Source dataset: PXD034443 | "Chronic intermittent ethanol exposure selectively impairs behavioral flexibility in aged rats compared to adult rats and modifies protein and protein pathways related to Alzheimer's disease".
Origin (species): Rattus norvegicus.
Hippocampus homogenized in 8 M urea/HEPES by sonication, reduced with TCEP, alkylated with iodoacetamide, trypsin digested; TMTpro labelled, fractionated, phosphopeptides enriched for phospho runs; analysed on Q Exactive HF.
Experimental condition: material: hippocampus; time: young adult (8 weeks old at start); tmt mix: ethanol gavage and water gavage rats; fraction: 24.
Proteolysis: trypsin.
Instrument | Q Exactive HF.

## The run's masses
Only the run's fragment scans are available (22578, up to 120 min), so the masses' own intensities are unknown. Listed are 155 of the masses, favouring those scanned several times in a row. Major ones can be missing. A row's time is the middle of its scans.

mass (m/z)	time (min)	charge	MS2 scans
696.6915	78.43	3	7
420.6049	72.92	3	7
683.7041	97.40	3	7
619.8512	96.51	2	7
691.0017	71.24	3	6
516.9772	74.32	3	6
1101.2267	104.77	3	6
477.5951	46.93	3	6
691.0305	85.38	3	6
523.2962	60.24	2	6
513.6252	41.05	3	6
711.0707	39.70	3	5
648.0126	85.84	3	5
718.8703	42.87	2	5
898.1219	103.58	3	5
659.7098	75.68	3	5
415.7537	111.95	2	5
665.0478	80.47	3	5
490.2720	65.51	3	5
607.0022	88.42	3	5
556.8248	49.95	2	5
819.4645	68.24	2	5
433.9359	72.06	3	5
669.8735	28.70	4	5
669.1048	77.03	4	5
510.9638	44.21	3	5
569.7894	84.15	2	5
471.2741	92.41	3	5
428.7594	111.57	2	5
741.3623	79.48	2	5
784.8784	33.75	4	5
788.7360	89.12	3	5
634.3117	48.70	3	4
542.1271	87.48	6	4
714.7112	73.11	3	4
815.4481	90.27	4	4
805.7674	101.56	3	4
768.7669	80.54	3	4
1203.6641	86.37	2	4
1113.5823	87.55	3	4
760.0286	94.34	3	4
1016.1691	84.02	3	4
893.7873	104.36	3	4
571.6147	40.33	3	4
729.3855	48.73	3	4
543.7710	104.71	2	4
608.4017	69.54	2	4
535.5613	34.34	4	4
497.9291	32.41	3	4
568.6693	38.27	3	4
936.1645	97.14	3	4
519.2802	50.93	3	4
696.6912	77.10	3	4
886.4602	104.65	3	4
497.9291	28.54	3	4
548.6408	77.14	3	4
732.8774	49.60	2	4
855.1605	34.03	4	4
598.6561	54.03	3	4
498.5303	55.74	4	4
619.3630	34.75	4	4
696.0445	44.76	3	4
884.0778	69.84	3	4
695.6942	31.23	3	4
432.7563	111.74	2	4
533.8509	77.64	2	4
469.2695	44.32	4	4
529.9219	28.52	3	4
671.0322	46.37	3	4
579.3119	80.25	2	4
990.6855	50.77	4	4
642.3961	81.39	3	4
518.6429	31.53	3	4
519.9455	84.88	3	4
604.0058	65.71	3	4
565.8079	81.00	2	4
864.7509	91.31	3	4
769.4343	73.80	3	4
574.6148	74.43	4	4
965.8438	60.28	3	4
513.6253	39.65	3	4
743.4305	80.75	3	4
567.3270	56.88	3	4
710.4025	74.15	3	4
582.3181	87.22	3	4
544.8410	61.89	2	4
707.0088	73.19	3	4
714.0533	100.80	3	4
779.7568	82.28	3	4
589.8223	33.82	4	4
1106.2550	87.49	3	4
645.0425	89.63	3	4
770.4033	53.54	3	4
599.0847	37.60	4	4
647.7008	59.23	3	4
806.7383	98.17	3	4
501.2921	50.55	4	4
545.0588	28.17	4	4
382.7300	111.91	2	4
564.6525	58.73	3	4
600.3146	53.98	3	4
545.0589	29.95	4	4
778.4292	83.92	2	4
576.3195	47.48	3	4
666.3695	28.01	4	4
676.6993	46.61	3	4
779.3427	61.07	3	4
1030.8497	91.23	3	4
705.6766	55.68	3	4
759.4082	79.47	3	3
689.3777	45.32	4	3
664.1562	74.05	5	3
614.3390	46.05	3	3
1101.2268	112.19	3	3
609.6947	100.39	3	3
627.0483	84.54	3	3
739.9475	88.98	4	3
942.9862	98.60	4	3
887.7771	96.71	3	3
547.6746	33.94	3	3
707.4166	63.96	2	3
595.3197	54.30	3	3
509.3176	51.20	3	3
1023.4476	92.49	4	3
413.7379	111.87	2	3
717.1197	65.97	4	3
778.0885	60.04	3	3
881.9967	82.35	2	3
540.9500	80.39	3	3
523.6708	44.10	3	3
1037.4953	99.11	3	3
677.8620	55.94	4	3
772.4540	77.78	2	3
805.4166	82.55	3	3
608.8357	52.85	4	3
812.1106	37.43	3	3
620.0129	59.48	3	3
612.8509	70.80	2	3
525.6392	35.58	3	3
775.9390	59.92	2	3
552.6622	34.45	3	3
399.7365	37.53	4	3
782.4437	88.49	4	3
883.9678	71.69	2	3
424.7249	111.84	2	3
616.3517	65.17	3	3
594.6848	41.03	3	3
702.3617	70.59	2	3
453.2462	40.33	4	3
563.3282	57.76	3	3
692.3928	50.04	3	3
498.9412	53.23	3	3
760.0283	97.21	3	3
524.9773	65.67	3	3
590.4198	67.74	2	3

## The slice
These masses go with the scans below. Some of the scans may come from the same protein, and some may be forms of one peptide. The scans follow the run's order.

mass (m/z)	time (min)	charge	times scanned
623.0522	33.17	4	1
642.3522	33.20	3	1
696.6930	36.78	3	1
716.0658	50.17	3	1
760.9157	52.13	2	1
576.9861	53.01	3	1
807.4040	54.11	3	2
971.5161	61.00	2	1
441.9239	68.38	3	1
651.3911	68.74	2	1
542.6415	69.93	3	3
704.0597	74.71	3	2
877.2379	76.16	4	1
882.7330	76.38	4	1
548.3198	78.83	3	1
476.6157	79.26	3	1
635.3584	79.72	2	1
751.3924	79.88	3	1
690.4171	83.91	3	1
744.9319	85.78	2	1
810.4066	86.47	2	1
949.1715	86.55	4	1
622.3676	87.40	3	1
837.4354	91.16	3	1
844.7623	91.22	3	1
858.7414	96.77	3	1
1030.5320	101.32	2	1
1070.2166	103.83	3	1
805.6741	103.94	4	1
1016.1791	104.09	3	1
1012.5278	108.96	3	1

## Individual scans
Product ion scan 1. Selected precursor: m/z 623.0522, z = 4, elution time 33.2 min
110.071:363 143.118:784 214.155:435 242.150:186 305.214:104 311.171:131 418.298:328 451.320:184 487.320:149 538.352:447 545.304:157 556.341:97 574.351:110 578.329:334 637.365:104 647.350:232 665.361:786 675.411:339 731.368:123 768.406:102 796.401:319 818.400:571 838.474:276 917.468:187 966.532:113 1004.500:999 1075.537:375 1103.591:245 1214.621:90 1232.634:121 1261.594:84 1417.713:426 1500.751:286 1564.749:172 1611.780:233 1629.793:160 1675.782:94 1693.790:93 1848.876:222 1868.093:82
Interpretation: (tmtpro)-LC(cam)SMEM(ox)GQEHQYHSK(tmtpro)
Certainty: 98%
Source protein: Calcium-dependent secretion activator 1 (Cadps, Q62717)
Peak assignments:
110.071 363 immonium H
143.118 784 ?
214.155 435 ?
242.150 186 ?
305.214 104 whole tag
311.171 131 ?
418.298 328 b1
451.320 184 y1
487.320 149 ?
538.352 447 y2
545.304 157 ?
556.341 97 ?
574.351 110 ?
578.329 334 b2
637.365 104 a3
647.350 232 b3-H2O
665.361 786 b3
675.411 339 y3
731.368 123 ?
768.406 102 a4
796.401 319 b4
818.400 571 ?
838.474 276 y4
917.468 187 ?
966.532 113 y5
1004.500 999 ?
1075.537 375 ?
1103.591 245 y6
1214.621 90 y7-H2O
1232.634 121 y7
1261.594 84 ?
1417.713 426 y9
1500.751 286 y10-CH4SO
1564.749 172 y10
1611.780 233 ?
1629.793 160 y11-CH4SO
1675.782 94 y11-H2O
1693.790 93 y11
1848.876 222 ?
1868.093 82 ?

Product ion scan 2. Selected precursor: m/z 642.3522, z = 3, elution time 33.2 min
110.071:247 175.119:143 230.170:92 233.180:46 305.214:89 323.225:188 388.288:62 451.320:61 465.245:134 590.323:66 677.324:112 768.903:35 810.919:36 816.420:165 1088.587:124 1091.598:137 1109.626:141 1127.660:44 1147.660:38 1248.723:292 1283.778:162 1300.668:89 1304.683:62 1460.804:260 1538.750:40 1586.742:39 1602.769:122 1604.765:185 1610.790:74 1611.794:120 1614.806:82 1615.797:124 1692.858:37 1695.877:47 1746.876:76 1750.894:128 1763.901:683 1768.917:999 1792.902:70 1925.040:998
Interpretation: (tmtpro)-C(cam)PDK(tmtpro)PENSLTR
Certainty: 99%
Source protein: Type II inositol 1,4,5-trisphosphate 5-phosphatase (Inpp5b, D4A2N2)
Peak assignments:
110.071 247 ?
175.119 143 y1
230.170 92 ?
233.180 46 ?
305.214 89 whole tag
323.225 188 ?
388.288 62 ?
451.320 61 ?
465.245 134 b1
590.323 66 y5
677.324 112 b3
768.903 35 b8(2+)
810.919 36 ?
816.420 165 y7
1088.587 124 ?
1091.598 137 ?
1109.626 141 b4
1127.660 44 ?
1147.660 38 ?
1248.723 292 y8
1283.778 162 ?
1300.668 89 ?
1304.683 62 ?
1460.804 260 y10
1538.750 40 ?
1586.742 39 ?
1602.769 122 ?
1604.765 185 ?
1610.790 74 ?
1611.794 120 ?
1614.806 82 ?
1615.797 124 ?
1692.858 37 ?
1695.877 47 ?
1746.876 76 ?
1750.894 128 ?
1763.901 683 ?
1768.917 999 ?
1792.902 70 ?
1925.040 998 precursor

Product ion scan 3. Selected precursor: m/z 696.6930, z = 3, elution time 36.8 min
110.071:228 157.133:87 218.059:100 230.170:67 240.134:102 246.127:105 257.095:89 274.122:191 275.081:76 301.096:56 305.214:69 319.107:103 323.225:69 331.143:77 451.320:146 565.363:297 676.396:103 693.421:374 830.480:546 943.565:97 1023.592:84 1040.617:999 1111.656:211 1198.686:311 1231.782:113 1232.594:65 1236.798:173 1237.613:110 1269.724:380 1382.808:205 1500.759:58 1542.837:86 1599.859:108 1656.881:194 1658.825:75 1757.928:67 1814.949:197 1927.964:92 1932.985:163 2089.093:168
Interpretation: IC(cam)GTGGC(cam)LASAPLHQNK(tmtpro)
Certainty: 99%
Source protein: SPRY domain-containing protein 7 (Spryd7, Q5M7T2)
Peak assignments:
110.071 228 immonium H
157.133 87 ?
218.059 100 int C(cam)G
230.170 67 ?
240.134 102 ?
246.127 105 a2
257.095 89 ?
274.122 191 b2
275.081 76 int GGC(cam)
301.096 56 int C(cam)GT-H2O
305.214 69 whole tag
319.107 103 int C(cam)GT
323.225 69 ?
331.143 77 b3
451.320 146 y1
565.363 297 y2
676.396 103 y3-NH3
693.421 374 y3
830.480 546 y4
943.565 97 y5
1023.592 84 y6-NH3
1040.617 999 y6
1111.656 211 y7
1198.686 311 y8
1231.782 113 ?
1232.594 65 ?
1236.798 173 ?
1237.613 110 ?
1269.724 380 y9
1382.808 205 y10
1500.759 58 ?
1542.837 86 y11
1599.859 108 y12
1656.881 194 y13
1658.825 75 ?
1757.928 67 y14
1814.949 197 y15
1927.964 92 ?
1932.985 163 ?
2089.093 168 ?

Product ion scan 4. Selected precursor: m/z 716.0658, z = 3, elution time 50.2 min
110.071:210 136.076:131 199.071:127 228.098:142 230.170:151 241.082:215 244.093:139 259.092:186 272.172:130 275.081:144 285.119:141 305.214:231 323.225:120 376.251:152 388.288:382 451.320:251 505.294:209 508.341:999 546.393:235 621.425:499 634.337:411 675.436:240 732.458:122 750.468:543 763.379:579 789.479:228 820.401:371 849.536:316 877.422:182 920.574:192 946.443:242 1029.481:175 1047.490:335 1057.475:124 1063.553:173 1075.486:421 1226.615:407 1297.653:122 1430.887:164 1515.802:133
Interpretation: K(tmtpro)LENC(cam)NYAVELGK(tmtpro)
Certainty: 70%
Not ruled out: K(tmtpro)IENC(cam)NYAVELGK(tmtpro) [25%]
Source protein: Plastin-3 (Pls3, Q63598)
Peak assignments (top candidate):
110.071 210 ?
136.076 131 immonium Y
199.071 127 ?
228.098 142 ?
230.170 151 ?
241.082 215 ?
244.093 139 int EN
259.092 186 ?
272.172 130 ?
275.081 144 int NC(cam)
285.119 141 ?
305.214 231 whole tag
323.225 120 ?
376.251 152 ?
388.288 382 ?
451.320 251 y1
505.294 209 ?
508.341 999 y2
546.393 235 b2
621.425 499 y3
634.337 411 ?
675.436 240 b3
732.458 122 y4-H2O
750.468 543 y4
763.379 579 b10(2+)
789.479 228 b4
820.401 371 ?
849.536 316 y5
877.422 182 ?
920.574 192 y6
946.443 242 ?
1029.481 175 ?
1047.490 335 ?
1057.475 124 ?
1063.553 173 b6
1075.486 421 ?
1226.615 407 b7
1297.653 122 b8
1430.887 164 ?
1515.802 133 ?

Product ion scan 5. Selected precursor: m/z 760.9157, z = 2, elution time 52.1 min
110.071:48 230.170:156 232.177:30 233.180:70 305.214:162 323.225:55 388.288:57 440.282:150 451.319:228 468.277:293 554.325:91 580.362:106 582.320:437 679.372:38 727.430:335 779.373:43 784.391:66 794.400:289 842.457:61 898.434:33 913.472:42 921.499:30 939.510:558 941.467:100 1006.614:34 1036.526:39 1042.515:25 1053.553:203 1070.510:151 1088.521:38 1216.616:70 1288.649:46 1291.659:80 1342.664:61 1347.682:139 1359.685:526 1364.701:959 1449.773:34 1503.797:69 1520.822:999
Interpretation: (tmtpro)-YNPDFEK(tmtpro)
Certainty: 99%
Source protein: Glutathione S-transferase Mu 7 (Gstm7, P08009) (or a close relative)
Peak assignments:
110.071 48 ?
230.170 156 ?
232.177 30 ?
233.180 70 ?
305.214 162 whole tag
323.225 55 ?
388.288 57 ?
440.282 150 a1
451.319 228 y1
468.277 293 b1
554.325 91 a2
580.362 106 y2
582.320 437 b2
679.372 38 b3
727.430 335 y3
779.373 43 ?
784.391 66 ?
794.400 289 b4
842.457 61 y4
898.434 33 ?
913.472 42 a5
921.499 30 y5-H2O
939.510 558 y5
941.467 100 b5
1006.614 34 ?
1036.526 39 y6-NH3
1042.515 25 a6
1053.553 203 y6
1070.510 151 b6
1088.521 38 ?
1216.616 70 ?
1288.649 46 ?
1291.659 80 ?
1342.664 61 ?
1347.682 139 ?
1359.685 526 ?
1364.701 959 ?
1449.773 34 ?
1503.797 69 ?
1520.822 999 precursor

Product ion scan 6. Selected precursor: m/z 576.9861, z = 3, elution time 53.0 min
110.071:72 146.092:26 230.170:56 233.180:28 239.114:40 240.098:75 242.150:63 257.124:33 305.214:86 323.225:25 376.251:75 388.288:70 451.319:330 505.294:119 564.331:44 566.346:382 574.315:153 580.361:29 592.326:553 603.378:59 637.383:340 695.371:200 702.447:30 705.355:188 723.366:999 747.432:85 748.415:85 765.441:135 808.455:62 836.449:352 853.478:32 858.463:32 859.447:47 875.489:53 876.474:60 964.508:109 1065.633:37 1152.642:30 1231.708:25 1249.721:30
Interpretation: (tmtpro)-AESMLQQADK(tmtpro)
Certainty: 99%
Source protein: Plastin-3 (Pls3, Q63598)
Peak assignments:
110.071 72 ?
146.092 26 ?
230.170 56 ?
233.180 28 ?
239.114 40 ?
240.098 75 ?
242.150 63 int LQ
257.124 33 int QQ
305.214 86 whole tag
323.225 25 ?
376.251 75 b1
388.288 70 ?
451.319 330 y1
505.294 119 b2
564.331 44 a3
566.346 382 y2
574.315 153 b3-H2O
580.361 29 ?
592.326 553 b3
603.378 59 ?
637.383 340 y3
695.371 200 a4
702.447 30 ?
705.355 188 b4-H2O
723.366 999 b4
747.432 85 y4-H2O
748.415 85 y4-NH3
765.441 135 y4
808.455 62 a5
836.449 352 b5
853.478 32 ?
858.463 32 ?
859.447 47 ?
875.489 53 y5-H2O
876.474 60 y5-NH3
964.508 109 b6
1065.633 37 ?
1152.642 30 ?
1231.708 25 ?
1249.721 30 ?

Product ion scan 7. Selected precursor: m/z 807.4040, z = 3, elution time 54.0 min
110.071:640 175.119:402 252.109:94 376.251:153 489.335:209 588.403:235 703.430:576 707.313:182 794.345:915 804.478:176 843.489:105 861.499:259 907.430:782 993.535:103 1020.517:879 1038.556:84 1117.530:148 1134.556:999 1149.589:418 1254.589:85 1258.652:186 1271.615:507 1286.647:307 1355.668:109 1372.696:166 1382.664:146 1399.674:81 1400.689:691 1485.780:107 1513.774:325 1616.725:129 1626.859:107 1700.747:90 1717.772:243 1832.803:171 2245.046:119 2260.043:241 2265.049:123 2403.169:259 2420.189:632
Interpretation: (tmtpro)-ALVDTGC(cam)QHNLISSAC(cam)VDR
Certainty: 99%
Source protein: Nuclear receptor interacting protein 3 (Predicted), isoform CRA_a (Nrip3, A6I7Z1)
Peak assignments:
110.071 640 immonium H
175.119 402 y1
252.109 94 int HN
376.251 153 b1
489.335 209 b2
588.403 235 b3
703.430 576 b4
707.313 182 y6
794.345 915 y7
804.478 176 b5
843.489 105 b6-H2O
861.499 259 b6
907.430 782 y8
993.535 103 ?
1020.517 879 y9
1038.556 84 ?
1117.530 148 y10-NH3
1134.556 999 y10
1149.589 418 b8
1254.589 85 y11-NH3
1258.652 186 a9
1271.615 507 y11
1286.647 307 b9
1355.668 109 ?
1372.696 166 a10
1382.664 146 ?
1399.674 81 y12
1400.689 691 b10
1485.780 107 a11
1513.774 325 b11
1616.725 129 y14
1626.859 107 b12
1700.747 90 y15-NH3
1717.772 243 y15
1832.803 171 y16
2245.046 119 ?
2260.043 241 ?
2265.049 123 ?
2403.169 259 ?
2420.189 632 precursor

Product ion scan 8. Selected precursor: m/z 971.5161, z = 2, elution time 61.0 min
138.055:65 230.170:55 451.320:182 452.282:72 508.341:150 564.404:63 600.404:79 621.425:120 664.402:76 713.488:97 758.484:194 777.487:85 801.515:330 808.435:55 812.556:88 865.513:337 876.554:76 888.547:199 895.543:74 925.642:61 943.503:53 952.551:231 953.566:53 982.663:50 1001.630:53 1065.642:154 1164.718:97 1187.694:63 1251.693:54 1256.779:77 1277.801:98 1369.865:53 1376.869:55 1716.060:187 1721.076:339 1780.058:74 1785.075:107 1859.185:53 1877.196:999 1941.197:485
Interpretation: VTNGAFTGEISP(ox)GMIK(tmtpro)
Certainty: 55%
Not ruled out: VTNGAFTGEISPGM(ox)IK(tmtpro) [35%]
Source protein: Triosephosphate isomerase (Tpi1, P48500)
Peak assignments (top candidate):
138.055 65 ?
230.170 55 ?
451.320 182 y1
452.282 72 ?
508.341 150 ?
564.404 63 y2
600.404 79 ?
621.425 120 ?
664.402 76 ?
713.488 97 ?
758.484 194 ?
777.487 85 ?
801.515 330 ?
808.435 55 ?
812.556 88 ?
865.513 337 y5
876.554 76 ?
888.547 199 ?
895.543 74 ?
925.642 61 ?
943.503 53 ?
952.551 231 y6
953.566 53 ?
982.663 50 ?
1001.630 53 ?
1065.642 154 ?
1164.718 97 ?
1187.694 63 ?
1251.693 54 y9
1256.779 77 ?
1277.801 98 ?
1369.865 53 ?
1376.869 55 ?
1716.060 187 ?
1721.076 339 ?
1780.058 74 ?
1785.075 107 ?
1859.185 53 ?
1877.196 999 ?
1941.197 485 ?

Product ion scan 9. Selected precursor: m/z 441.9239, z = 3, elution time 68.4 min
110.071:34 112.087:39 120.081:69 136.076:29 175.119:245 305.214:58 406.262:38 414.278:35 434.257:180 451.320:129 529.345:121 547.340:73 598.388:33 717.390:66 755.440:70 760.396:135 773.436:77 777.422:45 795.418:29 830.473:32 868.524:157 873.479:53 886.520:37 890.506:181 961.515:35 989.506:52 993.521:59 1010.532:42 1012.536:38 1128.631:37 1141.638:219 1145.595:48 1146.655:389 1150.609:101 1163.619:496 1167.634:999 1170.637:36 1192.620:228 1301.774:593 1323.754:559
Interpretation: (tmtpro)-ELPELLQR with a sodium ion in place of a proton (+21.982 Da) (unlocalised)
Certainty: 90%
Source protein: Programmed cell death 6-interacting protein (Pdcd6ip, Q9QZA2)
Peak assignments:
110.071 34 ?
112.087 39 immonium R-NH3
120.081 69 ?
136.076 29 ?
175.119 245 y1
305.214 58 whole tag
406.262 38 a1
414.278 35 ?
434.257 180 b1
451.320 129 ?
529.345 121 y4
547.340 73 b2
598.388 33 ?
717.390 66 ?
755.440 70 ?
760.396 135 y6-NH3
773.436 77 ?
777.422 45 y6
795.418 29 b4
830.473 32 ?
868.524 157 ?
873.479 53 y7-NH3
886.520 37 ?
890.506 181 y7
961.515 35 ?
989.506 52 ?
993.521 59 ?
1010.532 42 ?
1012.536 38 ?
1128.631 37 ?
1141.638 219 ?
1145.595 48 ?
1146.655 389 ?
1150.609 101 ?
1163.619 496 ?
1167.634 999 ?
1170.637 36 ?
1192.620 228 ?
1301.774 593 ?
1323.754 559 precursor

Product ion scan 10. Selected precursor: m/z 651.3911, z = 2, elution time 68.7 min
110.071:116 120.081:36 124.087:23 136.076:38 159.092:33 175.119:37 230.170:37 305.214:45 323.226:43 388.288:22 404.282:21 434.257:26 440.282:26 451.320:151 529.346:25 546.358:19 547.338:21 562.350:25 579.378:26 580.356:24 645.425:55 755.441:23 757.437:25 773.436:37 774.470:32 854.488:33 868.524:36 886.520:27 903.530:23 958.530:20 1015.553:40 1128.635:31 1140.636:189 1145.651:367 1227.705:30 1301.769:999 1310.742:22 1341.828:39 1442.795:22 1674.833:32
Compared with scan 9, the neutral mass is about 21.98 Da lighter. Shared peaks include that scan's b1, b2, y1 and y4. Moved by the same mass: scan 9's b4 to 773.436, y6 to 755.441, y7 to 868.524.
Interpretation: (tmtpro)-ELPELLQR
Certainty: 90%
Source protein: Programmed cell death 6-interacting protein (Pdcd6ip, Q9QZA2)
Peak assignments:
110.071 116 ?
120.081 36 ?
124.087 23 ?
136.076 38 ?
159.092 33 ?
175.119 37 y1
230.170 37 ?
305.214 45 whole tag
323.226 43 ?
388.288 22 ?
404.282 21 ?
434.257 26 b1
440.282 26 ?
451.320 151 ?
529.346 25 y4
546.358 19 ?
547.338 21 b2
562.350 25 ?
579.378 26 ?
580.356 24 ?
645.425 55 ?
755.441 23 y6
757.437 25 ?
773.436 37 b4
774.470 32 ?
854.488 33 ?
868.524 36 y7
886.520 27 b5
903.530 23 ?
958.530 20 ?
1015.553 40 ?
1128.635 31 ?
1140.636 189 ?
1145.651 367 ?
1227.705 30 ?
1301.769 999 precursor
1310.742 22 ?
1341.828 39 ?
1442.795 22 ?
1674.833 32 ?

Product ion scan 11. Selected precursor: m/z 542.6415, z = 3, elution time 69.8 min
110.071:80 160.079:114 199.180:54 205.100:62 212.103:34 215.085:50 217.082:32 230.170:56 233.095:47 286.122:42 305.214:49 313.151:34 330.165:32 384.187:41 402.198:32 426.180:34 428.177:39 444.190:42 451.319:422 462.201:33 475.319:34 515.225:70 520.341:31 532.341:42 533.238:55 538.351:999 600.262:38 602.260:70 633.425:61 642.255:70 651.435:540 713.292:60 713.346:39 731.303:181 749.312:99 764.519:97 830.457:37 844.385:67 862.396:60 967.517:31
Interpretation: MTASAASELILSK(tmtpro)
Certainty: 99%
Source protein: Calcium-dependent secretion activator 1 (Cadps, Q62717)
Peak assignments:
110.071 80 ?
160.079 114 ?
199.180 54 ?
205.100 62 a2
212.103 34 ?
215.085 50 b2-H2O
217.082 32 int SE
230.170 56 ?
233.095 47 b2
286.122 42 b3-H2O
305.214 49 whole tag
313.151 34 ?
330.165 32 int SEL
384.187 41 ?
402.198 32 ?
426.180 34 ?
428.177 39 ?
444.190 42 b5-H2O
451.319 422 y1
462.201 33 b5
475.319 34 ?
515.225 70 b6-H2O
520.341 31 y2-H2O
532.341 42 ?
533.238 55 b6
538.351 999 y2
600.262 38 ?
602.260 70 b7-H2O
633.425 61 y3-H2O
642.255 70 ?
651.435 540 y3
713.292 60 ?
713.346 39 ?
731.303 181 b8-H2O
749.312 99 b8
764.519 97 y4
830.457 37 ?
844.385 67 b9-H2O
862.396 60 b9
967.517 31 ?

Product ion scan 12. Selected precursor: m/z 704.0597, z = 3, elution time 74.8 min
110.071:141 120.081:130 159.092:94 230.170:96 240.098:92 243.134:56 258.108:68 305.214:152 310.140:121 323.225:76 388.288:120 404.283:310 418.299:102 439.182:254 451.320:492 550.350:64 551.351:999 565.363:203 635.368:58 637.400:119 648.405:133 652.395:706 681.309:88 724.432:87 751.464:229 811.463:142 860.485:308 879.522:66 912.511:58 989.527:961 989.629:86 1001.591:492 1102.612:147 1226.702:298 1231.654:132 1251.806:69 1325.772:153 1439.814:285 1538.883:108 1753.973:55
Interpretation: (tmtpro)-VFPPDEIEQVSNK(tmtpro)
Certainty: 99%
Source protein: Mitochondrial carrier homolog 1 (Mtch1, B0BN30)
Peak assignments:
110.071 141 ?
120.081 130 immonium F
159.092 94 ?
230.170 96 ?
240.098 92 int EQ-H2O
243.134 56 int EI
258.108 68 int EQ
305.214 152 whole tag
310.140 121 int PPD
323.225 76 ?
388.288 120 ?
404.283 310 b1
418.299 102 ?
439.182 254 int PPDE
451.320 492 y1
550.350 64 ?
551.351 999 b2
565.363 203 y2
635.368 58 y3-NH3
637.400 119 ?
648.405 133 b3
652.395 706 y3
681.309 88 int PPDEIE
724.432 87 ?
751.464 229 y4
811.463 142 ?
860.485 308 b5
879.522 66 y5
912.511 58 ?
989.527 961 b6
989.629 86 ?
1001.591 492 ?
1102.612 147 b7
1226.702 298 ?
1231.654 132 b8
1251.806 69 ?
1325.772 153 ?
1439.814 285 ?
1538.883 108 ?
1753.973 55 ?

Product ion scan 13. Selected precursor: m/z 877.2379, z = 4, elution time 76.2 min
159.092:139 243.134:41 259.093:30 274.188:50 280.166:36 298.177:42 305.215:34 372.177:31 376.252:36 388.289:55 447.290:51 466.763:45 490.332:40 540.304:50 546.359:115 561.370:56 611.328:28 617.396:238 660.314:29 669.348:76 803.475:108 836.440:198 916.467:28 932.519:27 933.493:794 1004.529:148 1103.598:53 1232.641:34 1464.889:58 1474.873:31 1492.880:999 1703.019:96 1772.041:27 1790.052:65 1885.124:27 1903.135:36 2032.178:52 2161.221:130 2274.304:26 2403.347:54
Interpretation: (tmtpro)-AAVAWEAGK(tmtpro)PLSIEEIEVAPPQAHEVR
Certainty: 99%
Source protein: Alcohol dehydrogenase class-3 (Adh5, P12711)
Peak assignments:
159.092 139 immonium W
243.134 41 int IE
259.093 30 int EE
274.188 50 y2
280.166 36 int PLS-H2O
298.177 42 int PLS
305.215 34 whole tag
372.177 31 int IEE
376.252 36 b1
388.289 55 ?
447.290 51 b2
466.763 45 ?
490.332 40 int GK(tmtpro)
540.304 50 int PLSIE
546.359 115 b3
561.370 56 int AGK(tmtpro)
611.328 28 y5
617.396 238 b4
660.314 29 int PPQAHE
669.348 76 int PLSIEE
803.475 108 b5
836.440 198 y7
916.467 28 y8-NH3
932.519 27 b6
933.493 794 y8
1004.529 148 y9
1103.598 53 y10
1232.641 34 y11
1464.889 58 a9
1474.873 31 b9-H2O
1492.880 999 b9
1703.019 96 b11
1772.041 27 b12-H2O
1790.052 65 b12
1885.124 27 b13-H2O
1903.135 36 b13
2032.178 52 b14
2161.221 130 b15
2274.304 26 b16
2403.347 54 b17

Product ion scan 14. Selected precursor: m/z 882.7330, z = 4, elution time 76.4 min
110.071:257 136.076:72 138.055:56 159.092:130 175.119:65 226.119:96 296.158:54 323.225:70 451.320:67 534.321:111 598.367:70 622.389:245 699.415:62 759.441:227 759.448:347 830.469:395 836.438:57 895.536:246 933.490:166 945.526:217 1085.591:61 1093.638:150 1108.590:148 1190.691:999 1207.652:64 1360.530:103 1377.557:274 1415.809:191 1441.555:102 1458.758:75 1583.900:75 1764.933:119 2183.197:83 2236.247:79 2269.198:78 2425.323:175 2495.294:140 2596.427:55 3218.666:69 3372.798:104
Interpretation: (tmtpro)-AAVAWEAGK(tmtpro)PLSIEEIEVAPPQAHEVR with a sodium ion in place of a proton (+21.982 Da); the site is not settled
Certainty: 40%
Source protein: Alcohol dehydrogenase class-3 (Adh5, P12711), if the peptide is right
Peak assignments:
110.071 257 immonium H
136.076 72 ?
138.055 56 ?
159.092 130 immonium W
175.119 65 y1
226.119 96 ?
296.158 54 ?
323.225 70 ?
451.320 67 ?
534.321 111 ?
598.367 70 ?
622.389 245 ?
699.415 62 ?
759.441 227 ?
759.448 347 ?
830.469 395 ?
836.438 57 y7
895.536 246 ?
933.490 166 y8
945.526 217 ?
1085.591 61 b25(3+)
1093.638 150 ?
1108.590 148 ?
1190.691 999 ?
1207.652 64 ?
1360.530 103 ?
1377.557 274 ?
1415.809 191 ?
1441.555 102 ?
1458.758 75 ?
1583.900 75 ?
1764.933 119 ?
2183.197 83 b15
2236.247 79 ?
2269.198 78 ?
2425.323 175 b17
2495.294 140 ?
2596.427 55 ?
3218.666 69 ?
3372.798 104 ?

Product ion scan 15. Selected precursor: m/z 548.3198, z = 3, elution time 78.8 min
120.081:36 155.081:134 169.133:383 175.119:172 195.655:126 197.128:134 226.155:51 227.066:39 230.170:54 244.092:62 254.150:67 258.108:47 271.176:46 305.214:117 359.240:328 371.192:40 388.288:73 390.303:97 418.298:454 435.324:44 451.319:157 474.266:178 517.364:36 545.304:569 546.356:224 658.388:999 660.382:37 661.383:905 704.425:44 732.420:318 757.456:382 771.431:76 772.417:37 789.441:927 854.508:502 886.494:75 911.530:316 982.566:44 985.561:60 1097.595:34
Interpretation: (tmtpro)-IQDAGPVLADALR
Certainty: 99%
Source protein: Hydroxyacid-oxoacid transhydrogenase, mitochondrial (Adhfe1, Q4QQW3)
Peak assignments:
120.081 36 ?
155.081 134 int GP
169.133 383 int PV-CO
175.119 172 y1
195.655 126 ?
197.128 134 int PV
226.155 51 ?
227.066 39 ?
230.170 54 ?
244.092 62 int QD
254.150 67 int GPV
258.108 47 int ADA
271.176 46 y2-NH3
305.214 117 whole tag
359.240 328 y3
371.192 40 int LADA
388.288 73 ?
390.303 97 a1
418.298 454 b1
435.324 44 ?
451.319 157 ?
474.266 178 y4
517.364 36 ?
545.304 569 y5
546.356 224 b2
658.388 999 y6
660.382 37 ?
661.383 905 b3
704.425 44 a4
732.420 318 b4
757.456 382 y7
771.431 76 b5-H2O
772.417 37 b5-NH3
789.441 927 b5
854.508 502 y8
886.494 75 b6
911.530 316 y9
982.566 44 y10
985.561 60 b7
1097.595 34 y11

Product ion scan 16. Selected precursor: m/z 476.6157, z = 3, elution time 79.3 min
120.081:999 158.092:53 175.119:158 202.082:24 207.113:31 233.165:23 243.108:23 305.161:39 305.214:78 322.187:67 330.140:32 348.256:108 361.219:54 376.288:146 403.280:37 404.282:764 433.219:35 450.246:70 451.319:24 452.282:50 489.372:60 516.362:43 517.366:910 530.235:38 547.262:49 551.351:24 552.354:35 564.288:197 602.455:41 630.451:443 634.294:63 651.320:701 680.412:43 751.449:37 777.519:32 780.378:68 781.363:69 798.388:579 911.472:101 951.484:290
Interpretation: (tmtpro)-VILFSNQFR
Certainty: 99%
Source protein: Calcium binding protein 39-like (Cab39l, F7FIZ4)
Peak assignments:
120.081 999 immonium F
158.092 53 y1-NH3
175.119 158 y1
202.082 24 int SN
207.113 31 ?
233.165 23 ?
243.108 23 int NQ
305.161 39 y2-NH3
305.214 78 whole tag
322.187 67 y2
330.140 32 int SNQ
348.256 108 ?
361.219 54 ?
376.288 146 a1
403.280 37 ?
404.282 764 b1
433.219 35 y3-NH3
450.246 70 y3
451.319 24 ?
452.282 50 ?
489.372 60 a2
516.362 43 ?
517.366 910 b2
530.235 38 ?
547.262 49 y4-NH3
551.351 24 ?
552.354 35 ?
564.288 197 y4
602.455 41 a3
630.451 443 b3
634.294 63 y5-NH3
651.320 701 y5
680.412 43 ?
751.449 37 ?
777.519 32 b4
780.378 68 y6-H2O
781.363 69 y6-NH3
798.388 579 y6
911.472 101 y7
951.484 290 ?

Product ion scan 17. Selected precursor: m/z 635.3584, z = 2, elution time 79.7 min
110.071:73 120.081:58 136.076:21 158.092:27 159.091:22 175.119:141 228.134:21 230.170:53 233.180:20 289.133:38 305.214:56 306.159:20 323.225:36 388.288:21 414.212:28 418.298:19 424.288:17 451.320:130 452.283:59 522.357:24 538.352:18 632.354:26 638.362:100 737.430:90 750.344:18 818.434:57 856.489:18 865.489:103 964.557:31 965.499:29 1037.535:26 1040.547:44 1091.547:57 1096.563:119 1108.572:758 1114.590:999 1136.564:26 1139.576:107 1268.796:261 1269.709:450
Interpretation: (tmtpro)-FWVQVMR
Certainty: 99%
Source protein: Spire homolog 1 (Drosophila) (Predicted), isoform CRA_b (Spire1, A6IXV4)
Peak assignments:
110.071 73 ?
120.081 58 immonium F
136.076 21 ?
158.092 27 y1-NH3
159.091 22 immonium W
175.119 141 y1
228.134 21 ?
230.170 53 ?
233.180 20 ?
289.133 38 y2-NH3
305.214 56 whole tag
306.159 20 y2
323.225 36 ?
388.288 21 ?
414.212 28 ?
418.298 19 ?
424.288 17 a1
451.320 130 ?
452.283 59 b1
522.357 24 ?
538.352 18 ?
632.354 26 y5
638.362 100 b2
737.430 90 b3
750.344 18 ?
818.434 57 y6
856.489 18 ?
865.489 103 b4
964.557 31 b5
965.499 29 ?
1037.535 26 ?
1040.547 44 ?
1091.547 57 ?
1096.563 119 ?
1108.572 758 ?
1114.590 999 ?
1136.564 26 ?
1139.576 107 ?
1268.796 261 ?
1269.709 450 precursor

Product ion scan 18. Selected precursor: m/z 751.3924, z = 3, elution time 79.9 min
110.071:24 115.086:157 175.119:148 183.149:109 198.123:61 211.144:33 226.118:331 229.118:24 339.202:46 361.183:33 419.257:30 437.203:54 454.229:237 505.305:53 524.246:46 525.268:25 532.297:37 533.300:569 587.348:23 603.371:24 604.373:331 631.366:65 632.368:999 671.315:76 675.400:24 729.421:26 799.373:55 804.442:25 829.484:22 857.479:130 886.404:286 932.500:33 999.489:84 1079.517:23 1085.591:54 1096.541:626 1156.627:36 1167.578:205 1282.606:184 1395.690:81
Interpretation: (tmtpro)-GGNVPQLDAPISQFYADR
Certainty: 99%
Source protein: a variant or close relative of Calcium-dependent secretion activator 1 (Cadps, Q62717)
Peak assignments:
110.071 24 ?
115.086 157 ?
175.119 148 y1
183.149 109 int PI-CO
198.123 61 int PQ-CO
211.144 33 int PI
226.118 331 int PQ
229.118 24 int LD
339.202 46 int PQL
361.183 33 y3
419.257 30 b2
437.203 54 ?
454.229 237 int PQLD
505.305 53 a3
524.246 46 y4
525.268 25 int PQLDA
532.297 37 ?
533.300 569 b3
587.348 23 ?
603.371 24 ?
604.373 331 a4
631.366 65 ?
632.368 999 b4
671.315 76 y5
675.400 24 ?
729.421 26 b5
799.373 55 y6
804.442 25 ?
829.484 22 a6
857.479 130 b6
886.404 286 y7
932.500 33 ?
999.489 84 y8
1079.517 23 y9-NH3
1085.591 54 b8
1096.541 626 y9
1156.627 36 b9
1167.578 205 y10
1282.606 184 y11
1395.690 81 y12

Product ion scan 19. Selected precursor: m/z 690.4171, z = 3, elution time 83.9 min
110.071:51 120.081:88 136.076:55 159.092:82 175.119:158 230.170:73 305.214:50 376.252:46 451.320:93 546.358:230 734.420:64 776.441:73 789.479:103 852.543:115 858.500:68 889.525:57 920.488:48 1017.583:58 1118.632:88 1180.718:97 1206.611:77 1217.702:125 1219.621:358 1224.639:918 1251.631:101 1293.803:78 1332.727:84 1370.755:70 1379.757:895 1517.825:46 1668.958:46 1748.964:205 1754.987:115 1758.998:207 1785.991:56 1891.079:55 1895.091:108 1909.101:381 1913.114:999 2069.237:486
Interpretation: (tmtpro)-K(tmtpro)DVTQIFNNILR
Certainty: 99%
Source protein: Calcium binding protein 39-like (Cab39l, F7FIZ4)
Peak assignments:
110.071 51 ?
120.081 88 immonium F
136.076 55 ?
159.092 82 ?
175.119 158 y1
230.170 73 ?
305.214 50 whole tag
376.252 46 ?
451.320 93 ?
546.358 230 ?
734.420 64 ?
776.441 73 y6
789.479 103 ?
852.543 115 b2
858.500 68 ?
889.525 57 y7
920.488 48 ?
1017.583 58 y8
1118.632 88 y9
1180.718 97 b5
1206.611 77 ?
1217.702 125 y10
1219.621 358 ?
1224.639 918 ?
1251.631 101 ?
1293.803 78 b6
1332.727 84 y11
1370.755 70 ?
1379.757 895 ?
1517.825 46 ?
1668.958 46 b9
1748.964 205 ?
1754.987 115 ?
1758.998 207 ?
1785.991 56 ?
1891.079 55 ?
1895.091 108 ?
1909.101 381 ?
1913.114 999 ?
2069.237 486 precursor

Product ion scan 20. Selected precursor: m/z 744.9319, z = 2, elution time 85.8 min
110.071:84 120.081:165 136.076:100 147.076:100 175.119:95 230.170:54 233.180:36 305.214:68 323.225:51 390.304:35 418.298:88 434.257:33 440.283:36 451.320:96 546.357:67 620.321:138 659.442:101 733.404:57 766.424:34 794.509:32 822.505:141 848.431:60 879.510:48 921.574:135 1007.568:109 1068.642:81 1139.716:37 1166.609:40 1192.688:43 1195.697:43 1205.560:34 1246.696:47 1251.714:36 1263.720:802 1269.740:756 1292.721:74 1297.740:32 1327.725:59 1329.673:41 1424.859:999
Interpretation: (tmtpro)-LQLYVFVM(ox)R
Certainty: 99%
Source protein: Calcium-dependent secretion activator 1 (Cadps, Q62717)
Peak assignments:
110.071 84 ?
120.081 165 immonium F
136.076 100 immonium Y
147.076 100 ?
175.119 95 y1
230.170 54 ?
233.180 36 ?
305.214 68 whole tag
323.225 51 ?
390.304 35 a1
418.298 88 b1
434.257 33 ?
440.283 36 ?
451.320 96 ?
546.357 67 b2
620.321 138 ?
659.442 101 b3
733.404 57 ?
766.424 34 y6-CH4SO
794.509 32 a4
822.505 141 b4
848.431 60 ?
879.510 48 y7-CH4SO
921.574 135 b5
1007.568 109 y8-CH4SO
1068.642 81 b6
1139.716 37 ?
1166.609 40 ?
1192.688 43 ?
1195.697 43 ?
1205.560 34 ?
1246.696 47 ?
1251.714 36 ?
1263.720 802 ?
1269.740 756 ?
1292.721 74 ?
1297.740 32 ?
1327.725 59 ?
1329.673 41 ?
1424.859 999 ?

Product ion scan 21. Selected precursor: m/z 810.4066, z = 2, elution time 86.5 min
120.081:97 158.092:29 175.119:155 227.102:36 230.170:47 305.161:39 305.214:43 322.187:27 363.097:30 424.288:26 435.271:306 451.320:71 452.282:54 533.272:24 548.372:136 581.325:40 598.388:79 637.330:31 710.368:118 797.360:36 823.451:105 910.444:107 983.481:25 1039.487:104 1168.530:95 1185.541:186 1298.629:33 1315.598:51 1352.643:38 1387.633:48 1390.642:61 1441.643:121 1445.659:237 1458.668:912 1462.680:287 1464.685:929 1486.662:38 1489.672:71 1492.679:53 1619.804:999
Interpretation: (tmtpro)-FEELC(cam)SDLFR
Certainty: 99%
Source protein: Heat shock 70 kDa protein 1B (Hspa1b, P0DMW1)
Peak assignments:
120.081 97 immonium F
158.092 29 y1-NH3
175.119 155 y1
227.102 36 ?
230.170 47 ?
305.161 39 y2-NH3
305.214 43 whole tag
322.187 27 y2
363.097 30 int C(cam)SD
424.288 26 a1
435.271 306 y3
451.320 71 ?
452.282 54 b1
533.272 24 y4-NH3
548.372 136 ?
581.325 40 b2
598.388 79 ?
637.330 31 y5
710.368 118 b3
797.360 36 y6
823.451 105 b4
910.444 107 y7
983.481 25 b5
1039.487 104 y8
1168.530 95 y9
1185.541 186 b7
1298.629 33 b8
1315.598 51 ?
1352.643 38 ?
1387.633 48 ?
1390.642 61 ?
1441.643 121 ?
1445.659 237 ?
1458.668 912 ?
1462.680 287 ?
1464.685 929 ?
1486.662 38 ?
1489.672 71 ?
1492.679 53 ?
1619.804 999 precursor

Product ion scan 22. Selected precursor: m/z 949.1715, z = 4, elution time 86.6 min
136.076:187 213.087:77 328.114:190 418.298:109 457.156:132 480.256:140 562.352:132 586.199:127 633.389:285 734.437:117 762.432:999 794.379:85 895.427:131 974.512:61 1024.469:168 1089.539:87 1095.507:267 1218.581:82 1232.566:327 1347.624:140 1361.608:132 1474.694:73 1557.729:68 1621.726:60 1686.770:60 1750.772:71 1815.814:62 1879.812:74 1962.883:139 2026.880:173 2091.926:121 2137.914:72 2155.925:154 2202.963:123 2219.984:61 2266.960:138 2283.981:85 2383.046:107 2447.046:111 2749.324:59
Interpretation: (tmtpro)-LSGAEPDDEEYQEFEEM(ox)LEHAETAQDFASR
Certainty: 99%
Source protein: Vacuole membrane protein 1 (Vmp1, Q91ZQ0)
Peak assignments:
136.076 187 immonium Y
213.087 77 int PD
328.114 190 int PDD
418.298 109 b1
457.156 132 int EPDD
480.256 140 y4
562.352 132 b3
586.199 127 int PDDEE
633.389 285 b4
734.437 117 a5
762.432 999 b5
794.379 85 y7
895.427 131 y8
974.512 61 b7
1024.469 168 y9
1089.539 87 b8
1095.507 267 y10
1218.581 82 b9
1232.566 327 y11
1347.624 140 b10
1361.608 132 y12
1474.694 73 y13
1557.729 68 y14-CH4SO
1621.726 60 y14
1686.770 60 y15-CH4SO
1750.772 71 y15
1815.814 62 y16-CH4SO
1879.812 74 y16
1962.883 139 y17-CH4SO
2026.880 173 y17
2091.926 121 y18-CH4SO
2137.914 72 y18-H2O
2155.925 154 y18
2202.963 123 ?
2219.984 61 y19-CH4SO
2266.960 138 y19-NH3
2283.981 85 y19
2383.046 107 y20-CH4SO
2447.046 111 y20
2749.324 59 ?

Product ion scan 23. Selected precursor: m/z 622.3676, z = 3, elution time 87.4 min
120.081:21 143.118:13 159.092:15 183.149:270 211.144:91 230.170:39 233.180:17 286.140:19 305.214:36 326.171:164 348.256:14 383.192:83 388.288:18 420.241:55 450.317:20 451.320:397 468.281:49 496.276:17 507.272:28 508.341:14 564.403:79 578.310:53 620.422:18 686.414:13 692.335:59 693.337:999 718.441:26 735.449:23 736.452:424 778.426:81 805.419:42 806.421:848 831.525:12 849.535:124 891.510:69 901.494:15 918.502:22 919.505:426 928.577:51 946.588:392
Interpretation: (tmtpro)-DSADLLPLDGLK(tmtpro)
Certainty: 99%
Source protein: Nuclear receptor interacting protein 3 (Predicted), isoform CRA_a (Nrip3, A6I7Z1)
Peak assignments:
120.081 21 ?
143.118 13 ?
159.092 15 ?
183.149 270 int LP-CO
211.144 91 int LP
230.170 39 ?
233.180 17 ?
286.140 19 int LDG
305.214 36 whole tag
326.171 164 int PLD
348.256 14 ?
383.192 83 int PLDG
388.288 18 ?
420.241 55 b1
450.317 20 ?
451.320 397 y1
468.281 49 ?
496.276 17 int PLDGL
507.272 28 b2
508.341 14 ?
564.403 79 y2
578.310 53 b3
620.422 18 ?
686.414 13 ?
692.335 59 ?
693.337 999 b4
718.441 26 y4-H2O
735.449 23 ?
736.452 424 y4
778.426 81 a5
805.419 42 ?
806.421 848 b5
831.525 12 y5-H2O
849.535 124 y5
891.510 69 a6
901.494 15 b6-H2O
918.502 22 ?
919.505 426 b6
928.577 51 y6-H2O
946.588 392 y6

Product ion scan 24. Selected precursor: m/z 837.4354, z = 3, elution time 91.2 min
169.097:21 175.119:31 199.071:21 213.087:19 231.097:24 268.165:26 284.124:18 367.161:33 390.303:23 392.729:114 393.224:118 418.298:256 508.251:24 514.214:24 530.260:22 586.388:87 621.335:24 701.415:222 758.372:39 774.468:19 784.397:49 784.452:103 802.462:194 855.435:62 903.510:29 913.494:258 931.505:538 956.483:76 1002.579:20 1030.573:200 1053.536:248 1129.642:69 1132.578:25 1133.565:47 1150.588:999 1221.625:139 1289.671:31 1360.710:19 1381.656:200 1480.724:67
Interpretation: (tmtpro)-LPADTEVVC(cam)APPTAYIDFAR
Certainty: 99%
Source protein: Triosephosphate isomerase (Tpi1, P48500)
Peak assignments:
169.097 21 int PA
175.119 31 y1
199.071 21 ?
213.087 19 int TE-H2O
231.097 24 int TE
268.165 26 ?
284.124 18 int PAD
367.161 33 ?
390.303 23 a1
392.729 114 ?
393.224 118 y3
418.298 256 b1
508.251 24 y4
514.214 24 int PADTE
530.260 22 int PPTAY
586.388 87 b3
621.335 24 y5
701.415 222 b4
758.372 39 ?
774.468 19 a5
784.397 49 y6
784.452 103 b5-H2O
802.462 194 b5
855.435 62 y7
903.510 29 a6
913.494 258 b6-H2O
931.505 538 b6
956.483 76 y8
1002.579 20 a7
1030.573 200 b7
1053.536 248 y9
1129.642 69 b8
1132.578 25 y10-H2O
1133.565 47 y10-NH3
1150.588 999 y10
1221.625 139 y11
1289.671 31 b9
1360.710 19 b10
1381.656 200 y12
1480.724 67 y13

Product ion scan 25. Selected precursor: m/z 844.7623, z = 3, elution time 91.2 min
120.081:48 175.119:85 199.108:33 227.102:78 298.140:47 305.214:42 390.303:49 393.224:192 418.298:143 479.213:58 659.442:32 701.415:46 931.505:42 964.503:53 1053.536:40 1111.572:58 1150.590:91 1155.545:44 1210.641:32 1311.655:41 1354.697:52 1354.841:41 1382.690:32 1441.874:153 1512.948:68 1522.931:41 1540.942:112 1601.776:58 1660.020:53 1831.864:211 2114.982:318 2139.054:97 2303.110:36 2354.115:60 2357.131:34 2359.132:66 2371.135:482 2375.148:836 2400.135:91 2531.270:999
Interpretation: no confident match

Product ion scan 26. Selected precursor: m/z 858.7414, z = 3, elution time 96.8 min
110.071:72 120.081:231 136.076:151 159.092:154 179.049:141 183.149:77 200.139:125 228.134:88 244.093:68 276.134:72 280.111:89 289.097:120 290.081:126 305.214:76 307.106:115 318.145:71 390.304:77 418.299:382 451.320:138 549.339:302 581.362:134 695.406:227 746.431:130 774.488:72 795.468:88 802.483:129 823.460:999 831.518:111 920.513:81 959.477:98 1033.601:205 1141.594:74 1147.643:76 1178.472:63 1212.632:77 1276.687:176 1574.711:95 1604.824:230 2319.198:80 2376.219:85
Interpretation: (tmtpro)-LYNQPINEEQAWAVC(cam)FQC(cam)
Certainty: 99%
Source protein: Spire homolog 1 (Drosophila) (Predicted), isoform CRA_b (Spire1, A6IXV4)
Peak assignments:
110.071 72 ?
120.081 231 immonium F
136.076 151 immonium Y
159.092 154 immonium W
179.049 141 y1
183.149 77 ?
200.139 125 int IN-CO
228.134 88 int IN
244.093 68 int NE
276.134 72 int FQ
280.111 89 ?
289.097 120 y2-H2O
290.081 126 y2-NH3
305.214 76 whole tag
307.106 115 y2
318.145 71 ?
390.304 77 a1
418.299 382 b1
451.320 138 ?
549.339 302 ?
581.362 134 b2
695.406 227 b3
746.431 130 ?
774.488 72 ?
795.468 88 a4
802.483 129 ?
823.460 999 b4
831.518 111 ?
920.513 81 b5
959.477 98 ?
1033.601 205 b6
1141.594 74 ?
1147.643 76 b7
1178.472 63 ?
1212.632 77 ?
1276.687 176 b8
1574.711 95 ?
1604.824 230 b11
2319.198 80 ?
2376.219 85 ?

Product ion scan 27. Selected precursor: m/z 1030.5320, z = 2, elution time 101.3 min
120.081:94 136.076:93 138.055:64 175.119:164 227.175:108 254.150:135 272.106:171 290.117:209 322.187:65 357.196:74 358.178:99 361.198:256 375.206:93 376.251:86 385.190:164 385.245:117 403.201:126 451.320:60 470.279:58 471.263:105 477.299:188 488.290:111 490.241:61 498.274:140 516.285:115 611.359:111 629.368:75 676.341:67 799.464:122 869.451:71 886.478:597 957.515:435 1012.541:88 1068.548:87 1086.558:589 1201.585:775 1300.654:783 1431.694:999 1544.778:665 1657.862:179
Interpretation: MGTLLLMVDEAPLSVEWR
Certainty: 99%
Source protein: Geranylgeranyl transferase type-2 subunit alpha (Rabggta, Q08602)
Peak assignments:
120.081 94 ?
136.076 93 ?
138.055 64 ?
175.119 164 y1
227.175 108 int LL
254.150 135 ?
272.106 171 b3-H2O
290.117 209 b3
322.187 65 ?
357.196 74 ?
358.178 99 ?
361.198 256 y2
375.206 93 a4
376.251 86 ?
385.190 164 b4-H2O
385.245 117 int GTLL
403.201 126 b4
451.320 60 ?
470.279 58 ?
471.263 105 ?
477.299 188 ?
488.290 111 a5
490.241 61 y3
498.274 140 b5-H2O
516.285 115 b5
611.359 111 b6-H2O
629.368 75 b6
676.341 67 y5
799.464 122 ?
869.451 71 y7-NH3
886.478 597 y7
957.515 435 y8
1012.541 88 ?
1068.548 87 y9-H2O
1086.558 589 y9
1201.585 775 y10
1300.654 783 y11
1431.694 999 y12
1544.778 665 y13
1657.862 179 y14

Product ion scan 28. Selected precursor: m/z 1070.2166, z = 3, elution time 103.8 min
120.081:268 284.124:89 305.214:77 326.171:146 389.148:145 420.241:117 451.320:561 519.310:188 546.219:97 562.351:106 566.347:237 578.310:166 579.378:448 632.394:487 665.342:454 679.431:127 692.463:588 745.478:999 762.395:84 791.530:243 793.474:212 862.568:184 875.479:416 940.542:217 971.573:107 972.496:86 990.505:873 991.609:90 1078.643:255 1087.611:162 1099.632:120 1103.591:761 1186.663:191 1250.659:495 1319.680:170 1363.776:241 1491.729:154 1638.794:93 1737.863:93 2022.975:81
Interpretation: (tmtpro)-DVILPEQSPGEFDFNEFFNLDK(tmtpro)
Certainty: 99%
Source protein: Eukaryotic translation initiation factor 4E nuclear import factor 1 (Eif4enif1, A0A8I6A9M0)
Peak assignments:
120.081 268 immonium F
284.124 89 int PGE
305.214 77 whole tag
326.171 146 ?
389.148 145 ?
420.241 117 b1
451.320 561 y1
519.310 188 b2
546.219 97 int PGEFD
562.351 106 ?
566.347 237 y2
578.310 166 ?
579.378 448 ?
632.394 487 b3
665.342 454 ?
679.431 127 y3
692.463 588 ?
745.478 999 b4
762.395 84 ?
791.530 243 ?
793.474 212 y4
862.568 184 ?
875.479 416 ?
940.542 217 y5
971.573 107 b6
972.496 86 ?
990.505 873 ?
991.609 90 ?
1078.643 255 ?
1087.611 162 y6
1099.632 120 b7
1103.591 761 ?
1186.663 191 b8
1250.659 495 ?
1319.680 170 ?
1363.776 241 ?
1491.729 154 ?
1638.794 93 ?
1737.863 93 ?
2022.975 81 y14

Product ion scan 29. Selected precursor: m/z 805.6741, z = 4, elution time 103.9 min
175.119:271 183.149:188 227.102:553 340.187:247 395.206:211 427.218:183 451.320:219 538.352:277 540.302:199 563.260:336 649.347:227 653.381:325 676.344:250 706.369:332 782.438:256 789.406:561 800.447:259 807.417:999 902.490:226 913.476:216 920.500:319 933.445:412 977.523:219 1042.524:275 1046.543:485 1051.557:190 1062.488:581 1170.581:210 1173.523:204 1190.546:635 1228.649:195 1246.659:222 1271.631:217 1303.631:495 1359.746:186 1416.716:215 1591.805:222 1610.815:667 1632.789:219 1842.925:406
Interpretation: (tmtpro)-GEGTGTLGSISLPLSELLQEEQLC(cam)LDR
Certainty: 99%
Source protein: Extended synaptotagmin-1 (Esyt1, Q9Z1X1)
Peak assignments:
175.119 271 y1
183.149 188 ?
227.102 553 ?
340.187 247 ?
395.206 211 ?
427.218 183 int PLSE
451.320 219 ?
538.352 277 ?
540.302 199 int PLSEL
563.260 336 y4
649.347 227 b4
653.381 325 ?
676.344 250 y5
706.369 332 b5
782.438 256 ?
789.406 561 b6-H2O
800.447 259 ?
807.417 999 b6
902.490 226 b7-H2O
913.476 216 ?
920.500 319 b7
933.445 412 y7
977.523 219 b8
1042.524 275 ?
1046.543 485 b9-H2O
1051.557 190 ?
1062.488 581 y8
1170.581 210 ?
1173.523 204 y9-NH3
1190.546 635 y9
1228.649 195 ?
1246.659 222 b11-H2O
1271.631 217 ?
1303.631 495 y10
1359.746 186 b12-H2O
1416.716 215 y11
1591.805 222 ?
1610.815 667 ?
1632.789 219 y13
1842.925 406 y15

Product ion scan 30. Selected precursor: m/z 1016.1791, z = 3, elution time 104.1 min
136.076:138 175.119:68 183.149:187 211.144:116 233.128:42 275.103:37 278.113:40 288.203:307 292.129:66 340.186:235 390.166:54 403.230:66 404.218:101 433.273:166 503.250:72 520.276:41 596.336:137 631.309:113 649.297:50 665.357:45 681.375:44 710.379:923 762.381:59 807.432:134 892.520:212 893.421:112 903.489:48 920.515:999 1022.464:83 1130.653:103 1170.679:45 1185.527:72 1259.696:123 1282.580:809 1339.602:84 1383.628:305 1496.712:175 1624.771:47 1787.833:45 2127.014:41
Interpretation: (tmtpro)-QYNPLPIEYQLTPYEMLMDDIR
Certainty: 99%
Source protein: Spire homolog 1 (Drosophila) (Predicted), isoform CRA_b (Spire1, A6IXV4)
Peak assignments:
136.076 138 immonium Y
175.119 68 y1
183.149 187 int PL-CO
211.144 116 int PL
233.128 42 ?
275.103 37 ?
278.113 40 int YN
288.203 307 y2
292.129 66 int YQ
340.186 235 int PIE
390.166 54 int PYE
403.230 66 y3
404.218 101 ?
433.273 166 b1
503.250 72 int PIEY
520.276 41 ?
596.336 137 b2
631.309 113 int PIEYQ
649.297 50 y5
665.357 45 ?
681.375 44 ?
710.379 923 b3
762.381 59 y6
807.432 134 b4
892.520 212 a5
893.421 112 y7
903.489 48 b5-NH3
920.515 999 b5
1022.464 83 y8
1130.653 103 b7
1170.679 45 ?
1185.527 72 y9
1259.696 123 b8
1282.580 809 y10
1339.602 84 ?
1383.628 305 y11
1496.712 175 y12
1624.771 47 y13
1787.833 45 y14
2127.014 41 y17

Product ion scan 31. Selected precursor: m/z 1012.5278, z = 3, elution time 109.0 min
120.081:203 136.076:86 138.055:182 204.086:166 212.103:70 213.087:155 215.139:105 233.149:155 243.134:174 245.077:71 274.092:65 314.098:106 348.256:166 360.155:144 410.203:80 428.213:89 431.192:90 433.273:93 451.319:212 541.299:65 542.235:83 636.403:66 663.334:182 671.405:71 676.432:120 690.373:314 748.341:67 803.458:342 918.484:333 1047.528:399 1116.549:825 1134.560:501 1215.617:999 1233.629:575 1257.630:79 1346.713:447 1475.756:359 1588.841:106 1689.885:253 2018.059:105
Interpretation: (tmtpro)-QAGELDESVLELTSQILGANPDFATL
Certainty: 99%
Source protein: Geranylgeranyl transferase type-2 subunit alpha (Rabggta, Q08602)
Peak assignments:
120.081 203 immonium F
136.076 86 ?
138.055 182 ?
204.086 166 ?
212.103 70 int NP
213.087 155 int PD
215.139 105 y2-H2O
233.149 155 y2
243.134 174 int EL
245.077 71 int DE
274.092 65 ?
314.098 106 ?
348.256 166 ?
360.155 144 int PDF
410.203 80 ?
428.213 89 ?
431.192 90 int PDFA
433.273 93 b1
451.319 212 ?
541.299 65 ?
542.235 83 ?
636.403 66 ?
663.334 182 y6
671.405 71 ?
676.432 120 ?
690.373 314 b4
748.341 67 ?
803.458 342 b5
918.484 333 b6
1047.528 399 b7
1116.549 825 b8-H2O
1134.560 501 b8
1215.617 999 b9-H2O
1233.629 575 b9
1257.630 79 ?
1346.713 447 b10
1475.756 359 b11
1588.841 106 b12
1689.885 253 b13
2018.059 105 b16

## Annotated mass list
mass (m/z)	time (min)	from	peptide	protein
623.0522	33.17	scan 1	(tmtpro)-LC(cam)SMEM(ox)GQEHQYHSK(tmtpro)	Cadps
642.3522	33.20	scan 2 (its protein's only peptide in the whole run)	(tmtpro)-C(cam)PDK(tmtpro)PENSLTR	Inpp5b (rests on one peptide)
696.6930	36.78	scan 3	IC(cam)GTGGC(cam)LASAPLHQNK(tmtpro)	Spryd7
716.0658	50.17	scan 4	K(tmtpro)LENC(cam)NYAVELGK(tmtpro) (I or L uncertain)	Pls3
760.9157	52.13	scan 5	(tmtpro)-YNPDFEK(tmtpro)	Gstm7 (or a close relative)
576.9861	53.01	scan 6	(tmtpro)-AESMLQQADK(tmtpro)	Pls3
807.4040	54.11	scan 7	(tmtpro)-ALVDTGC(cam)QHNLISSAC(cam)VDR	Nrip3
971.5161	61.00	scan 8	VTNGAFTGEISP(ox)GMIK(tmtpro) (site uncertain)	Tpi1
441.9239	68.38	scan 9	(tmtpro)-ELPELLQR with a sodium ion in place of a proton (+21.982 Da) (unlocalised)	Pdcd6ip
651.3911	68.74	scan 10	(tmtpro)-ELPELLQR	Pdcd6ip
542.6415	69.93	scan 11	MTASAASELILSK(tmtpro)	Cadps
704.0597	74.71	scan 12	(tmtpro)-VFPPDEIEQVSNK(tmtpro)	Mtch1
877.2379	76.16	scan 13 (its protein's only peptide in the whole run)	(tmtpro)-AAVAWEAGK(tmtpro)PLSIEEIEVAPPQAHEVR	Adh5 (rests on one peptide)
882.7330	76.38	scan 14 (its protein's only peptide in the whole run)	(tmtpro)-AAVAWEAGK(tmtpro)PLSIEEIEVAPPQAHEVR and a sodium ion in place of a proton (+21.982 Da), position not fixed by the fragments (only a guess)	Adh5, if the peptide is right (rests on one peptide)
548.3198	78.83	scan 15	(tmtpro)-IQDAGPVLADALR	Adhfe1
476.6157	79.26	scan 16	(tmtpro)-VILFSNQFR	Cab39l
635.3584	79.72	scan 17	(tmtpro)-FWVQVMR	Spire1
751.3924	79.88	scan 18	(tmtpro)-GGNVPQLDAPISQFYADR	a variant or close relative of Cadps
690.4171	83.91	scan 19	(tmtpro)-K(tmtpro)DVTQIFNNILR	Cab39l
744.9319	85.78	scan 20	(tmtpro)-LQLYVFVM(ox)R	Cadps
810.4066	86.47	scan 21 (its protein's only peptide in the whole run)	(tmtpro)-FEELC(cam)SDLFR	Hspa1b (rests on one peptide)
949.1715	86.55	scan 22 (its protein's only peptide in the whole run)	(tmtpro)-LSGAEPDDEEYQEFEEM(ox)LEHAETAQDFASR	Vmp1 (rests on one peptide)
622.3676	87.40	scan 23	(tmtpro)-DSADLLPLDGLK(tmtpro)	Nrip3
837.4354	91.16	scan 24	(tmtpro)-LPADTEVVC(cam)APPTAYIDFAR	Tpi1
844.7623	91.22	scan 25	unknown	-
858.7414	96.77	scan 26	(tmtpro)-LYNQPINEEQAWAVC(cam)FQC(cam)	Spire1
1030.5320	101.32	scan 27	MGTLLLMVDEAPLSVEWR	Rabggta
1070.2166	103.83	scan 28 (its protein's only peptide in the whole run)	(tmtpro)-DVILPEQSPGEFDFNEFFNLDK(tmtpro)	Eif4enif1 (rests on one peptide)
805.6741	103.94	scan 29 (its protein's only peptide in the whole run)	(tmtpro)-GEGTGTLGSISLPLSELLQEEQLC(cam)LDR	Esyt1 (rests on one peptide)
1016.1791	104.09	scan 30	(tmtpro)-QYNPLPIEYQLTPYEMLMDDIR	Spire1
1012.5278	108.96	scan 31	(tmtpro)-QAGELDESVLELTSQILGANPDFATL	Rabggta

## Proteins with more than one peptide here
- Scans 1, 11, 18 and 20: 4 peptides of Calcium-dependent secretion activator 1 (Cadps, Q62717) or of its close relatives.
- Scans 4 and 6: 2 peptides of Plastin-3 (Pls3, Q63598). These scans cover residues 337-346 and 459-471 of its 630 residues.
- Scans 7 and 23: 2 peptides of Nuclear receptor interacting protein 3 (Predicted), isoform CRA_a (Nrip3, A6I7Z1). These scans cover residues 39-50 and 120-138 of its 240 residues.
- Scans 8 and 24: 2 peptides of Triosephosphate isomerase (Tpi1, P48500). These scans cover residues 34-53 and 70-85 of its 249 residues.
- Scans 16 and 19: 2 peptides of Calcium binding protein 39-like (Cab39l, F7FIZ4). These scans cover residues 95-106 and 158-166 of its 337 residues.
- Scans 17, 26 and 30: 3 peptides of Spire homolog 1 (Drosophila) (Predicted), isoform CRA_b (Spire1, A6IXV4). These scans cover residues 32-49, 221-227 and 242-263 of its 749 residues.
- Scans 27 and 31: 2 peptides of Geranylgeranyl transferase type-2 subunit alpha (Rabggta, Q08602). These scans cover residues 40-65 and 271-288 of its 567 residues.